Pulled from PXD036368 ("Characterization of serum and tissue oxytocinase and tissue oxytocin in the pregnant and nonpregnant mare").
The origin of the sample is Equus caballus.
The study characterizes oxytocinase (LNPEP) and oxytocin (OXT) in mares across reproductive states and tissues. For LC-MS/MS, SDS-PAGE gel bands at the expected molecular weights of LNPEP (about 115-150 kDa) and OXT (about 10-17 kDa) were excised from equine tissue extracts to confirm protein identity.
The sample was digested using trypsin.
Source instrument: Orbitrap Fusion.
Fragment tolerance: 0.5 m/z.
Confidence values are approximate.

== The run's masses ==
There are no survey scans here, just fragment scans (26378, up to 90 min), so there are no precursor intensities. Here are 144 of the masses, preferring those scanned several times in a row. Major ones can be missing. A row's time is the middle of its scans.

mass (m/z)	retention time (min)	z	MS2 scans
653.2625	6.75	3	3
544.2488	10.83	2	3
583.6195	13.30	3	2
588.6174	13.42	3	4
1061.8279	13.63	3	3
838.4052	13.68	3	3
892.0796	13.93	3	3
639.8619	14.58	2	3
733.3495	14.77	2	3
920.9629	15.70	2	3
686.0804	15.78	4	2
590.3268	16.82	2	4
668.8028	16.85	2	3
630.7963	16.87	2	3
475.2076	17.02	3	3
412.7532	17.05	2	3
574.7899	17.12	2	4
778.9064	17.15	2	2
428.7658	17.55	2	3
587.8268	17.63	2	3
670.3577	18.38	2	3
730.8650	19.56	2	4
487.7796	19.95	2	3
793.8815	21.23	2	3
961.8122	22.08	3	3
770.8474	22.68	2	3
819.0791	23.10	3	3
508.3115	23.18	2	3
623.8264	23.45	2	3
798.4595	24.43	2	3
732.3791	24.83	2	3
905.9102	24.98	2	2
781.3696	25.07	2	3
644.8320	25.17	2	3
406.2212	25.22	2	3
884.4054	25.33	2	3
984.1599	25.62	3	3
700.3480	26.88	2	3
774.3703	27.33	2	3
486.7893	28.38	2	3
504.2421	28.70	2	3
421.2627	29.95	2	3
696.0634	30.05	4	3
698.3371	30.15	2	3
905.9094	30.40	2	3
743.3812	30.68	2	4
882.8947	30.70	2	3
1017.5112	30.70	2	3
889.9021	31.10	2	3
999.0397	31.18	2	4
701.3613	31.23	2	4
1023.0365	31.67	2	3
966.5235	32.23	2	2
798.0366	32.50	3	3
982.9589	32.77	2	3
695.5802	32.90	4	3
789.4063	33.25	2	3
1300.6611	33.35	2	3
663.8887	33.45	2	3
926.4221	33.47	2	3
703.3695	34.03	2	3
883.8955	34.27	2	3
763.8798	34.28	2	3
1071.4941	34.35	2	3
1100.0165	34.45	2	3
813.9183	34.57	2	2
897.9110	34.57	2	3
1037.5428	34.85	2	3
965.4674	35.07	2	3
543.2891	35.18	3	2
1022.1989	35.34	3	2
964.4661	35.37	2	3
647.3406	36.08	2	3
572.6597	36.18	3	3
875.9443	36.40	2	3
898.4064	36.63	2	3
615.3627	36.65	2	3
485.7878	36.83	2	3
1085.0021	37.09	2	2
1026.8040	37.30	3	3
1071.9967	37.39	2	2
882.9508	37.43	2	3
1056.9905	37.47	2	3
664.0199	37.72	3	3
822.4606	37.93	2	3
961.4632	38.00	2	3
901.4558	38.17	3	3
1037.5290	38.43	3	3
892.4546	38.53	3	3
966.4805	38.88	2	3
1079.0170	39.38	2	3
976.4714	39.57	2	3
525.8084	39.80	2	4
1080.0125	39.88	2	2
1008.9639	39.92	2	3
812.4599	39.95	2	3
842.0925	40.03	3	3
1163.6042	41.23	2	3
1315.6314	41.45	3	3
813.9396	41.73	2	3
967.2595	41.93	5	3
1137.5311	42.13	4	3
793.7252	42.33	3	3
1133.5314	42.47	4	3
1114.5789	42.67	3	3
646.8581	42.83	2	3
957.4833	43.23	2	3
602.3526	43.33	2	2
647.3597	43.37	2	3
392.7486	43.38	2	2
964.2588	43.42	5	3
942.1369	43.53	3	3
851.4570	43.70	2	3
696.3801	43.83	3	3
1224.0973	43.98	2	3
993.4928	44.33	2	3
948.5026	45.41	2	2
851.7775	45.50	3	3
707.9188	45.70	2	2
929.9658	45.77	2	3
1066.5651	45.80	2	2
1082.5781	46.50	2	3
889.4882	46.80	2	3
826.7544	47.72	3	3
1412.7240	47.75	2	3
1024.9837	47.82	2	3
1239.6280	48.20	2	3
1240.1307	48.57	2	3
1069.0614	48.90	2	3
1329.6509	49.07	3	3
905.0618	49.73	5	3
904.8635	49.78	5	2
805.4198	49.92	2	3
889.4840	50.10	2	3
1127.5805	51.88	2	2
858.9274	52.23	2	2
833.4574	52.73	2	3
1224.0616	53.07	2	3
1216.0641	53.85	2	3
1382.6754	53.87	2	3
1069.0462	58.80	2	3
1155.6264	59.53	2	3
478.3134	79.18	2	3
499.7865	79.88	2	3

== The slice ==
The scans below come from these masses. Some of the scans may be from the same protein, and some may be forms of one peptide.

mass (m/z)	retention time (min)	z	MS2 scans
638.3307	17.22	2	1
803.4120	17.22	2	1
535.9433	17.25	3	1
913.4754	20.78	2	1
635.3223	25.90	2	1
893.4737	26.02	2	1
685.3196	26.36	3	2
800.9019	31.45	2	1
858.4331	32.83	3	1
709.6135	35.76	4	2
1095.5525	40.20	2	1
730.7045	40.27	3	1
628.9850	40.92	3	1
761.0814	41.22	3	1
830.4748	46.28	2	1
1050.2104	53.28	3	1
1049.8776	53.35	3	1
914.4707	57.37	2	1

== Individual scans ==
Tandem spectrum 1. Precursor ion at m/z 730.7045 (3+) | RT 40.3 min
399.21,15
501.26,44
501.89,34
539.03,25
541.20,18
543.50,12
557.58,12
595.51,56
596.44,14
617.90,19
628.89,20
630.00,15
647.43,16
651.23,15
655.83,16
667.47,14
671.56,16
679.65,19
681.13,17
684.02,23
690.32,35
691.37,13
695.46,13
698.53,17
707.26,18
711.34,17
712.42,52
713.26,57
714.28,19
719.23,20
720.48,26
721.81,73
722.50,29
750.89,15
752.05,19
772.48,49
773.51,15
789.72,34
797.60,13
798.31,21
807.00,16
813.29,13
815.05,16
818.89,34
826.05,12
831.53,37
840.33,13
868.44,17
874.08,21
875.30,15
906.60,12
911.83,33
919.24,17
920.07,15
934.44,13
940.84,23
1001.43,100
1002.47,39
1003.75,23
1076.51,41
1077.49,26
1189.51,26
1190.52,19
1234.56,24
Proposed peptides:
1. AIETYQEVAALPDVPADLM[Oxidation]K | probable
From: Aspartyl/asparaginyl beta-hydroxylase (ASPH, A0A3Q2LSJ6)
Peak assignments:
501.26	y9²⁺
539.03	b10²⁺
595.51	b11²⁺
628.89	y12²⁺
690.32	y6
691.37	y6 M+1
750.89	b14²⁺
807.00	y15²⁺
826.05	b16-H2O²⁺
934.44	b8
1001.43	y9
1002.47	y9 M+1
1003.75	y18²⁺
1076.51	b10
1077.49	b10 M+1
1189.51	b11
1190.52	b11 M+1

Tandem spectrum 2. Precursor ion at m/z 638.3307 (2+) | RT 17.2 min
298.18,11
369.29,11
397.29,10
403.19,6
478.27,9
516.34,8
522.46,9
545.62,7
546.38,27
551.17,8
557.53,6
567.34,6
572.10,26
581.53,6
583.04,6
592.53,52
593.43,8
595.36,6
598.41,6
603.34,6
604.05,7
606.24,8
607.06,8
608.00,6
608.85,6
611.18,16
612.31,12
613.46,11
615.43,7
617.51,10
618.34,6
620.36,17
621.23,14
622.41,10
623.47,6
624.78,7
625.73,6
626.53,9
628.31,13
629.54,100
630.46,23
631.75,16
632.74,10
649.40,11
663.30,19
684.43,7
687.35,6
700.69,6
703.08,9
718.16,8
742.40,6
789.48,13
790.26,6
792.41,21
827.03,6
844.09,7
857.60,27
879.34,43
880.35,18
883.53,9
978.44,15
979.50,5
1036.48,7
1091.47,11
Proposed peptides:
1. IALVSEANSESR | confident
From: Transmembrane protein 63A (TMEM63A, F7B5L9)
Peak assignments:
298.18	b3
369.29	a4
397.29	b4
478.27	y4
546.38	y10²⁺
595.36	b6-H2O
629.54	prec-H2O²⁺
663.30	y6
684.43	b7
792.41	y7
879.34	y8
880.35	y8 M+1
978.44	y9
979.50	y9 M+1
1091.47	y10

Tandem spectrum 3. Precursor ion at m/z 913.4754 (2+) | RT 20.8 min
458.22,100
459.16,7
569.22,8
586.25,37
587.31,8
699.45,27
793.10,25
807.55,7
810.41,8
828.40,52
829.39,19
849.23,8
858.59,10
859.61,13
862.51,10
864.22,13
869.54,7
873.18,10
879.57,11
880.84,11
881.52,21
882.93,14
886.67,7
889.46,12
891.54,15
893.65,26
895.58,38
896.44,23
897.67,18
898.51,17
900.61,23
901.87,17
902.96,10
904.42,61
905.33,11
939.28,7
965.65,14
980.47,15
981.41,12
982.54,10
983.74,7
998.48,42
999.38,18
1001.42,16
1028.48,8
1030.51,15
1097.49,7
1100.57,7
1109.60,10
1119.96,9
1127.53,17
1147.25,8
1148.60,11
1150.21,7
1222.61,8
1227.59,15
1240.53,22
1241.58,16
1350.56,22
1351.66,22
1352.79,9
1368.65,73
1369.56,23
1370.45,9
Proposed peptides:
1. LQTQQTQGIELQPGER | probable
From: Beta-mannosidase (MANBA, A0A9L0TSA5)
Peak assignments:
458.22	y4
459.16	y4 M+1
569.22	y5-NH3
586.25	y5
587.31	y5 M+1
699.45	y6
793.10	y14²⁺
828.40	y7 or b7
904.42	prec-H2O²⁺
980.47	b9-H2O or y9-H2O
998.48	y9
999.38	y9 M+1
1109.60	b10-H2O or y10-NH3
1127.53	b10
1222.61	b11-H2O
1227.59	y11
1240.53	b11
1241.58	b11 M+1
1351.66	b12-NH3
1352.79	b12-NH3 M+1
1368.65	b12
1369.56	b12 M+1

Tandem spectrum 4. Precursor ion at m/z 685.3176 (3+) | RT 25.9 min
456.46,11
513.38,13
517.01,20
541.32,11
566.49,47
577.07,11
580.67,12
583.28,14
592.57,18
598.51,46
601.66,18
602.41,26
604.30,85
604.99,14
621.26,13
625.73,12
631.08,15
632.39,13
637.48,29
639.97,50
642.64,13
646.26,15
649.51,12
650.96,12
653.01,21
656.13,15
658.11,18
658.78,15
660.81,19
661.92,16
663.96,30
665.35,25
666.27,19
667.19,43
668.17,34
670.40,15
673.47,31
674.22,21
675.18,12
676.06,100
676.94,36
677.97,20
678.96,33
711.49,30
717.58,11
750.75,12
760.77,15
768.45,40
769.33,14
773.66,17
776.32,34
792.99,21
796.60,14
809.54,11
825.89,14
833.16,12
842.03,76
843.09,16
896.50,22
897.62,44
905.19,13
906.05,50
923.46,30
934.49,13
Proposed peptides:
1. SGVQM[Oxidation]NTNFFHETGLEAR | likely
From: Apolipoprotein B (APOB, A0A3Q2HRX3), if the peptide is right
Peak assignments:
646.26	y6
660.81	y11²⁺
711.49	y12²⁺
768.45	y13²⁺
842.03	y14²⁺
905.19	b16²⁺
906.05	y15²⁺

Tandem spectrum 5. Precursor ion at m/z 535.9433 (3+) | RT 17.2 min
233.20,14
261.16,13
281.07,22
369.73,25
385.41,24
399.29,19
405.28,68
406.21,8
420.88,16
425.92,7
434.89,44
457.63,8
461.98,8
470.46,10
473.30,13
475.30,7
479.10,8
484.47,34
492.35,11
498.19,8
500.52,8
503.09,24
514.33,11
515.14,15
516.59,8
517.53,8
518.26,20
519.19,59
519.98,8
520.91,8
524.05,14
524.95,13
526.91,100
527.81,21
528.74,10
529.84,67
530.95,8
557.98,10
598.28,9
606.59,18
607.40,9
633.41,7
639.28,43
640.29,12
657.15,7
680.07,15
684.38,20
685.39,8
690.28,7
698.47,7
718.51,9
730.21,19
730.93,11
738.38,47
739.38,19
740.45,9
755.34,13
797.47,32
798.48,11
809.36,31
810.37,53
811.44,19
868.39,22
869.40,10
Proposed peptides:
1. LIRDEGLAVM[Oxidation]DETK | confident
From: Aspartyl/asparaginyl beta-hydroxylase (ASPH, A0A3Q2LSJ6)
Peak assignments:
369.73	y6²⁺
399.29	b7²⁺
405.28	y7²⁺
425.92	b8-H2O²⁺
434.89	b8²⁺
461.98	y8²⁺
484.47	b9²⁺
557.98	b10²⁺
639.28	y5
640.29	y5 M+1
680.07	b12²⁺
684.38	b6
685.39	b6 M+1
690.28	y12²⁺
738.38	y6
739.38	y6 M+1
797.47	b7
798.48	b7 M+1
809.36	y7

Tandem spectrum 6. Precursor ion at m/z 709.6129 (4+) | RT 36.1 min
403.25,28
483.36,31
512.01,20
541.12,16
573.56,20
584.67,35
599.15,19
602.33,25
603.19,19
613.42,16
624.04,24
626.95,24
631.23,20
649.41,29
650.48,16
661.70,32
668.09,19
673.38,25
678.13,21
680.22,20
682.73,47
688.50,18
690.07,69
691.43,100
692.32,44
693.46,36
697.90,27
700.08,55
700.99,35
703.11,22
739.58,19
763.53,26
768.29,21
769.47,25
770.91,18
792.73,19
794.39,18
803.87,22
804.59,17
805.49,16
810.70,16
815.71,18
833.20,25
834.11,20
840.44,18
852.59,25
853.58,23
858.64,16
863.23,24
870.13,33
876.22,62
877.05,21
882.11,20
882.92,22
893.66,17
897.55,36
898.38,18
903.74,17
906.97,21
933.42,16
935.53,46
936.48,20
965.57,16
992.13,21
Proposed peptides: unassigned

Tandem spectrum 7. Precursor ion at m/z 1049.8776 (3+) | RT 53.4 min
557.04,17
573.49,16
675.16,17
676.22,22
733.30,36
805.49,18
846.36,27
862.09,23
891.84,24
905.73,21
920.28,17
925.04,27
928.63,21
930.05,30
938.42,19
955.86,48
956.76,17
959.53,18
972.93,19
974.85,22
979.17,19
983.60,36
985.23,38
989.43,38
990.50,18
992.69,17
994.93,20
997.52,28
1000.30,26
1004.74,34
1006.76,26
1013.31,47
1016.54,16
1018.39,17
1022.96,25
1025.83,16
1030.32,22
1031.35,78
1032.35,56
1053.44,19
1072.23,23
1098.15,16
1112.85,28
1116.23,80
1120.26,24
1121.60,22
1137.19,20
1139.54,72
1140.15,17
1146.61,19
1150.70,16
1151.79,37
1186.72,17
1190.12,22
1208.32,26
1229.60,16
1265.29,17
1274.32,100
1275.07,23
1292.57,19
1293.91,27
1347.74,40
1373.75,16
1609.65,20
Proposed peptides:
1. LVQLFPDDTSLKNDLGVGYLLIGDNDNAK | probable
From: Aspartyl/asparaginyl beta-hydroxylase (ASPH, A0A3Q2LSJ6)
Peak assignments:
676.22	y6
733.30	y7
846.36	y8
928.63	b17²⁺ or b8
959.53	y9
1016.54	y19²⁺
1151.79	b21²⁺
1208.32	b22²⁺
1229.60	b11
1274.32	y24²⁺
1292.57	y12
1347.74	y25²⁺
1373.75	y13-H2O

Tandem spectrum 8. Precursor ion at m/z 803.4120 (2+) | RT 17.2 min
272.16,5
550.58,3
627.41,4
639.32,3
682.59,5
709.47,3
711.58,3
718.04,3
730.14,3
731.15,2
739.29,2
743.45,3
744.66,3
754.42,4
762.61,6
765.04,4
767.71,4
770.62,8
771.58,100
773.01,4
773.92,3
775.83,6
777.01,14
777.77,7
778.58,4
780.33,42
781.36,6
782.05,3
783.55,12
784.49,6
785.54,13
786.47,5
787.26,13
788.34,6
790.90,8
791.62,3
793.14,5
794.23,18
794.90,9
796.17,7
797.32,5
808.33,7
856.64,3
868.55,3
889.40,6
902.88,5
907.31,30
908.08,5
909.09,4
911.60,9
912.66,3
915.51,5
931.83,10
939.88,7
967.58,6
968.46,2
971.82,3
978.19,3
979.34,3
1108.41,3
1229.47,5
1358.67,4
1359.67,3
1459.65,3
Proposed peptides:
1. LIRDEGLAVM[Oxidation]DETK | confident
From: Aspartyl/asparaginyl beta-hydroxylase (ASPH, A0A3Q2LSJ6)
Peak assignments:
627.41	b5
639.32	y5
780.33	b7-NH3
781.36	b7-NH3 M+1
794.23	prec-H2O²⁺
868.55	b8
967.58	b9
968.46	b9 M+1
979.34	y9
1108.41	y10
1229.47	b11
1358.67	b12
1359.67	b12 M+1
1459.65	b13

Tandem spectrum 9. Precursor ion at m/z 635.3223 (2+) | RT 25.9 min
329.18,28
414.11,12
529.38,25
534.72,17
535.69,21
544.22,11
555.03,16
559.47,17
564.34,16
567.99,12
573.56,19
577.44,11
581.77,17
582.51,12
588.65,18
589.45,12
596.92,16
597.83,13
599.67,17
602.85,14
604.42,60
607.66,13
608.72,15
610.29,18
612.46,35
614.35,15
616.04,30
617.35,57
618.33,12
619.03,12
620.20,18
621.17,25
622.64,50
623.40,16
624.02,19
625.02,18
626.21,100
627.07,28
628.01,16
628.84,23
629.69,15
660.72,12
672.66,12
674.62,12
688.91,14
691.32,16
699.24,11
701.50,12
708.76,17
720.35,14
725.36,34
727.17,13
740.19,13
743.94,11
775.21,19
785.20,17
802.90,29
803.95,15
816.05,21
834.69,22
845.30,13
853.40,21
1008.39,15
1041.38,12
Proposed peptides: unknown

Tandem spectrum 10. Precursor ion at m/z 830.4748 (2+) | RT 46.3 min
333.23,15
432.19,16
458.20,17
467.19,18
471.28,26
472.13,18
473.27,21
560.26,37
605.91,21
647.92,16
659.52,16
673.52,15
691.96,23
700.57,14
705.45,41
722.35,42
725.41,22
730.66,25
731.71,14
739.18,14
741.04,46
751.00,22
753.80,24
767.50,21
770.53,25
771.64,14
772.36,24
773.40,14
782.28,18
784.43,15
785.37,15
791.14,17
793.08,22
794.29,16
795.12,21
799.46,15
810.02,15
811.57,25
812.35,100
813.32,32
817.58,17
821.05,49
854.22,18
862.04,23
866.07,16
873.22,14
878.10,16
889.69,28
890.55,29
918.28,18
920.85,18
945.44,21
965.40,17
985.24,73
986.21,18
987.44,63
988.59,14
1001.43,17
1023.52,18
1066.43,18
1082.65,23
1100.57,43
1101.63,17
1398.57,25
Proposed peptides:
1. YSPVLISQLVQVASR | confident
From: Protein transport protein sec16 (SEC16A, F7E1L2)
Peak assignments:
333.23	y3
432.19	y4
560.26	y5 or b5
705.45	y13²⁺
772.36	y7
773.40	y7 M+1
821.05	prec-H2O²⁺
987.44	y9
988.59	y9 M+1
1001.43	b9
1082.65	b10-H2O or y10-H2O
1100.57	y10
1101.63	y10 M+1

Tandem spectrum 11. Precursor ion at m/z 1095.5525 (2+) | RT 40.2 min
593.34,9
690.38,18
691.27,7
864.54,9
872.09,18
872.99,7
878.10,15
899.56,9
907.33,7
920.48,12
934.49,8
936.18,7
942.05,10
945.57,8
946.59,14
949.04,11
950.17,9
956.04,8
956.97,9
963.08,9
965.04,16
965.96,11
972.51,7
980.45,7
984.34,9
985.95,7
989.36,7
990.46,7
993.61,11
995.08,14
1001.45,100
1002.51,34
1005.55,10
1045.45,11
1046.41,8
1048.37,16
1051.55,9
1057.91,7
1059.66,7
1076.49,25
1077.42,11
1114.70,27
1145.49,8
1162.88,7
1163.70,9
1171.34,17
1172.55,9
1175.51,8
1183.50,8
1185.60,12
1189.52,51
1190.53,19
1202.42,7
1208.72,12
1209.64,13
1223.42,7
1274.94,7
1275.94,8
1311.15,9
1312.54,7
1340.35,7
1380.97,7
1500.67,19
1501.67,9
Same neutral mass as scan 1, at another charge and at about the same time. The peaks in common include scan 1's b8, b10, b11, y6 and y9.
Proposed peptides:
1. AIETYQEVAALPDVPADLM[Oxidation]K | probable
From: Aspartyl/asparaginyl beta-hydroxylase (ASPH, A0A3Q2LSJ6)
Peak assignments:
593.34	y5
690.38	y6
691.27	y6 M+1
934.49	b8
1001.45	y9
1002.51	y9 M+1
1005.55	b9
1059.66	b10-NH3
1076.49	b10
1077.42	b10 M+1
1114.70	y10
1185.60	y11
1189.52	b11
1190.53	b11 M+1
1500.67	b14
1501.67	b14 M+1

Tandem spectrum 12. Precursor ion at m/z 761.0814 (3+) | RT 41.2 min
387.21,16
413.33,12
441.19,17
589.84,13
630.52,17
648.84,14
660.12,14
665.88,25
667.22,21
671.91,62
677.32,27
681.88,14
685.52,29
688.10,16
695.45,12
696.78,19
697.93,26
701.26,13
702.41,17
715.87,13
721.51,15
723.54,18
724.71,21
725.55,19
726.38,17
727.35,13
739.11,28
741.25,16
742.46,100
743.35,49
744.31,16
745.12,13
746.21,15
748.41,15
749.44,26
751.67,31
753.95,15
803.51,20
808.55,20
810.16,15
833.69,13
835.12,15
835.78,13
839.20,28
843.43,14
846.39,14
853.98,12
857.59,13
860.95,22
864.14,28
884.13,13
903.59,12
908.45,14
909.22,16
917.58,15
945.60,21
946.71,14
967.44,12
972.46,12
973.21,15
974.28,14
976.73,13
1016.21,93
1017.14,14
Proposed peptides:
1. SYSQSILLDLTDNKLQTTLK | probable
From: CD109 antigen (CD109, A0A3Q2H3X2)
Peak assignments:
695.45	y12²⁺
751.67	y13²⁺
808.55	y14²⁺
846.39	b15²⁺
908.45	y16²⁺
945.60	y8
946.71	y8 M+1
972.46	y17²⁺
1016.21	y18²⁺

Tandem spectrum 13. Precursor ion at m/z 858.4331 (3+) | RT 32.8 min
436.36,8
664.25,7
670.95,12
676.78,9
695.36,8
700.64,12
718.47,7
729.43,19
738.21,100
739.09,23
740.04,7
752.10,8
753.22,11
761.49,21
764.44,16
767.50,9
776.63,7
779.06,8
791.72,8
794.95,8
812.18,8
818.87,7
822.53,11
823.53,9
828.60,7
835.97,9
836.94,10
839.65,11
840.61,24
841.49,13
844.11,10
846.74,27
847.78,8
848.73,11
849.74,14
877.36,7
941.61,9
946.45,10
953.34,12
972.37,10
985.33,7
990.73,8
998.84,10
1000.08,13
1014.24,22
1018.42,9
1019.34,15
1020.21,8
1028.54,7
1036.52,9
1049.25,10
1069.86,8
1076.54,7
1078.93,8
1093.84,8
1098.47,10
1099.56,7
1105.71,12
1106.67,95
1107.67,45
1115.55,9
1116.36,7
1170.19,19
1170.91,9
Proposed peptides:
1. GM[Oxidation]IRPLSTLIGSSQSC[Carbamidomethyl]QYTLESK selected as M+1 | possible
2. GMIRP[Oxidation]LSTLIGSSQSC[Carbamidomethyl]QYTLESK selected as M+1 | unlikely
The peaks do not settle the modification site.
From: Apolipoprotein B (APOB, A0A3Q2HRX3), if the peptide is right
Peak assignments for the leading candidate:
738.21	y13²⁺
844.11	b16-H2O²⁺
998.84	b18²⁺
1028.54	y8
1049.25	b19²⁺
1098.47	y9-NH3 or b10
1105.71	b20²⁺
1115.55	y9
1116.36	y9 M+1
1170.19	b21²⁺

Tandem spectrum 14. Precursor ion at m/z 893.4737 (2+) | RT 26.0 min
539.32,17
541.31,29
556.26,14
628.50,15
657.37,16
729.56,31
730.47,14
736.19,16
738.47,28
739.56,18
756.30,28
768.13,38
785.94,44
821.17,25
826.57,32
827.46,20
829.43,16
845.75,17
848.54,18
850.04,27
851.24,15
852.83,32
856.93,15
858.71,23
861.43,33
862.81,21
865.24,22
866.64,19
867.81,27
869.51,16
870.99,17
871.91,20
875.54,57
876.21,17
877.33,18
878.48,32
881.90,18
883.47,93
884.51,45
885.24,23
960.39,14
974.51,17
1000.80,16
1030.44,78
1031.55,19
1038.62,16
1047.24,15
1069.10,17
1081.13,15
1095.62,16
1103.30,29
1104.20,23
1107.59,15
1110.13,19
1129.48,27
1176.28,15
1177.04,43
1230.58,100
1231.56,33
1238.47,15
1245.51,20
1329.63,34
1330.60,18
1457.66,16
Proposed peptides:
1. TNIQVTVM[Oxidation]GPTSPSPIK | confident
From: CD109 antigen (CD109, A0A3Q2H3X2)
Peak assignments:
539.32	b5-NH3
541.31	y5
556.26	b5
657.37	b6
729.56	y14²⁺ or y7
756.30	b7
785.94	y15²⁺
826.57	y8
827.46	y8 M+1
883.47	y9
960.39	b9
1030.44	y10
1031.55	y10 M+1
1129.48	y11
1230.58	y12
1231.56	y12 M+1
1245.51	b12
1329.63	y13
1330.60	y13 M+1
1457.66	y14

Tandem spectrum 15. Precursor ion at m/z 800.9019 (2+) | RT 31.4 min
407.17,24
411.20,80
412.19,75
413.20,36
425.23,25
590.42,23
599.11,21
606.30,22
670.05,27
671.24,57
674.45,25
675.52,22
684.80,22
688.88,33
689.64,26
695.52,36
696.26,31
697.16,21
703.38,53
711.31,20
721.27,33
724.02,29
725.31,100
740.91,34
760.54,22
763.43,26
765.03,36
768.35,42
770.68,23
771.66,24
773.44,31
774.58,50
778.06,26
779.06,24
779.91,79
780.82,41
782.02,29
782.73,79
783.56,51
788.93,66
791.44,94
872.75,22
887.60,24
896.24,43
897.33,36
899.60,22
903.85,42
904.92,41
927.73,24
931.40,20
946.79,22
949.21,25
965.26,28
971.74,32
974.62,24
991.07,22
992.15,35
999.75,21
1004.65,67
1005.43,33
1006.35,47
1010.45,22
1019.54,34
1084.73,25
Proposed peptides:
1. AM[Oxidation]ITYTEALEQVSK selected as M+1 | likely
From: Acyl-CoA synthetase short-chain family member 3, mitochondrial (ACSS3, A0A3Q2HZ72), if the peptide is right
Peak assignments:
590.42	y5
703.38	y6
765.03	y13²⁺
774.58	y7
791.44	prec-H2O²⁺
1004.65	y9
1010.45	b9

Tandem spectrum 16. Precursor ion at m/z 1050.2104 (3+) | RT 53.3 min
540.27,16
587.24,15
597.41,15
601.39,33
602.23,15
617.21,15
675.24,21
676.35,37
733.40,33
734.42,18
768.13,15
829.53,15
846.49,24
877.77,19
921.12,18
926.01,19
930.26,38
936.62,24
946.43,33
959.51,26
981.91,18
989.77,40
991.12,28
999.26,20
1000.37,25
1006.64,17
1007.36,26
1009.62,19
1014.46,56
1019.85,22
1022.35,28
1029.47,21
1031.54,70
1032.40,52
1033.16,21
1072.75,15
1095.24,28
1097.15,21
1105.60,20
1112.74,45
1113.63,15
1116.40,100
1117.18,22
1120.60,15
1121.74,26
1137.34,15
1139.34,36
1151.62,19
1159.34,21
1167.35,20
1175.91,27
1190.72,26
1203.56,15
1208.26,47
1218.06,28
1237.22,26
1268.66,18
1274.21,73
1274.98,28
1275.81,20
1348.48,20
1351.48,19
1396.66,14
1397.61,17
Proposed peptides:
1. LVQLFPDDTSLKNDLGVGYLLIGDNDNAK selected as M+1 | probable
From: Aspartyl/asparaginyl beta-hydroxylase (ASPH, A0A3Q2LSJ6)
Peak assignments:
601.39	b5
602.23	b5 M+1
676.35	y6
733.40	y7
734.42	y7 M+1
846.49	y8
959.51	y9
1029.47	b9
1095.24	b20²⁺
1151.62	b21²⁺
1208.26	b22²⁺
1274.21	y24²⁺
1351.48	b25²⁺

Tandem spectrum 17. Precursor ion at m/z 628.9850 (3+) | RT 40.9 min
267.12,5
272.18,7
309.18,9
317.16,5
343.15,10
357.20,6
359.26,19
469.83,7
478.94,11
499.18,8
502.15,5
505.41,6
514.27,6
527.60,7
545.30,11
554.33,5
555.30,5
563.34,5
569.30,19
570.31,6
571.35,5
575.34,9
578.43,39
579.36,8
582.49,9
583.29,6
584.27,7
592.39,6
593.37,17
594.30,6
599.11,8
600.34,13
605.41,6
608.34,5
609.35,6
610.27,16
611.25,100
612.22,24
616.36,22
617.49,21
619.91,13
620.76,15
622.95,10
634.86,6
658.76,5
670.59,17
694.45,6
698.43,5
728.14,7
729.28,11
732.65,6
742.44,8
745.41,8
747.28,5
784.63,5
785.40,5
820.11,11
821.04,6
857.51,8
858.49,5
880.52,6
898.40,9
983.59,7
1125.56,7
Proposed peptides:
1. SSPKSEIEVISEPPEEK | unlikely
From: SLIT-ROBO Rho GTPase-activating protein 2 (SRGAP2, F7DK19), if the peptide is right
Peak assignments:
272.18	b3
478.94	b9²⁺
502.15	y4
514.27	y9²⁺
578.43	y10²⁺
600.34	y16³⁺
616.36	b6
622.95	prec-H2O³⁺
728.14	y6
729.28	b7

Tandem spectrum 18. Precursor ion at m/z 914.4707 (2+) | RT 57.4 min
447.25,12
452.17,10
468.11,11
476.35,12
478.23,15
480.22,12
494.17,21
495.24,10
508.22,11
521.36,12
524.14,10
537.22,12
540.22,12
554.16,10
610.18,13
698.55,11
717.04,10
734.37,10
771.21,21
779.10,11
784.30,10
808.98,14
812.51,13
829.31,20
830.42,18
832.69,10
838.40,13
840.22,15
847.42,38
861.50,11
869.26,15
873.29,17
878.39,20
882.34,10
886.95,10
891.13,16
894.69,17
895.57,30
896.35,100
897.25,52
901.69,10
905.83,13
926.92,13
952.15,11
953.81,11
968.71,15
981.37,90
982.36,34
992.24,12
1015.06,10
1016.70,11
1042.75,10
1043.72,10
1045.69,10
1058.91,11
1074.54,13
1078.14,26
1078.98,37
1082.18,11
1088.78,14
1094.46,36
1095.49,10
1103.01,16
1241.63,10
Proposed peptides:
1. GDVTLTFLPLSFWGM[Oxidation]K | probable
From: CD109 antigen (CD109, A0A3Q2H3X2)
Peak assignments:
468.11	b5-H2O
537.22	y4
734.37	b7
771.21	y6
829.31	b8-H2O
847.42	b8
981.37	y8
982.36	y8 M+1
1094.46	y9
1095.49	y9 M+1
1241.63	y10

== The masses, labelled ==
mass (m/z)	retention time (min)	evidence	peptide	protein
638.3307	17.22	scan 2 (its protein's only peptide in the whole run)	IALVSEANSESR	TMEM63A (rests on one peptide)
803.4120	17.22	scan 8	LIRDEGLAVM[Oxidation]DETK	ASPH
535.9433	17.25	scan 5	LIRDEGLAVM[Oxidation]DETK	ASPH
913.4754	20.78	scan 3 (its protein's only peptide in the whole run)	LQTQQTQGIELQPGER	MANBA (rests on one peptide)
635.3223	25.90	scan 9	unknown	-
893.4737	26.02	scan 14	TNIQVTVM[Oxidation]GPTSPSPIK	CD109
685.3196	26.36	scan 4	SGVQM[Oxidation]NTNFFHETGLEAR (uncertain)	APOB, if the peptide is right
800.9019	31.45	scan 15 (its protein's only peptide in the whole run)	AM[Oxidation]ITYTEALEQVSK selected as M+1 (uncertain)	ACSS3, if the peptide is right (rests on one peptide)
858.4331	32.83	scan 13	GM[Oxidation]IRPLSTLIGSSQSC[Carbamidomethyl]QYTLESK selected as M+1 (only a guess)	APOB, if the peptide is right
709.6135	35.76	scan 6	unknown	-
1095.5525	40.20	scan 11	AIETYQEVAALPDVPADLM[Oxidation]K	ASPH
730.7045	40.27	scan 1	AIETYQEVAALPDVPADLM[Oxidation]K	ASPH
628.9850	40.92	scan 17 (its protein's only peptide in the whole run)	SSPKSEIEVISEPPEEK (only a guess)	SRGAP2, if the peptide is right (rests on one peptide)
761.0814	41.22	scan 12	SYSQSILLDLTDNKLQTTLK	CD109
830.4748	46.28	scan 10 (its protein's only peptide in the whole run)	YSPVLISQLVQVASR	SEC16A (rests on one peptide)
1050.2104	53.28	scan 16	LVQLFPDDTSLKNDLGVGYLLIGDNDNAK selected as M+1	ASPH
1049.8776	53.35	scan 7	LVQLFPDDTSLKNDLGVGYLLIGDNDNAK	ASPH
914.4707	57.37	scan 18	GDVTLTFLPLSFWGM[Oxidation]K	CD109

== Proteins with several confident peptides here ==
- Scans 1, 5, 7, 8, 11 and 16: 3 peptides of Aspartyl/asparaginyl beta-hydroxylase (ASPH, A0A3Q2LSJ6). These scans cover residues 407-426, 452-480 and 602-615 of its 784 residues.
- Scans 12, 14 and 18: 3 peptides of CD109 antigen (CD109, A0A3Q2H3X2). These scans cover residues 337-352, 934-953 and 1278-1294 of its 1520 residues.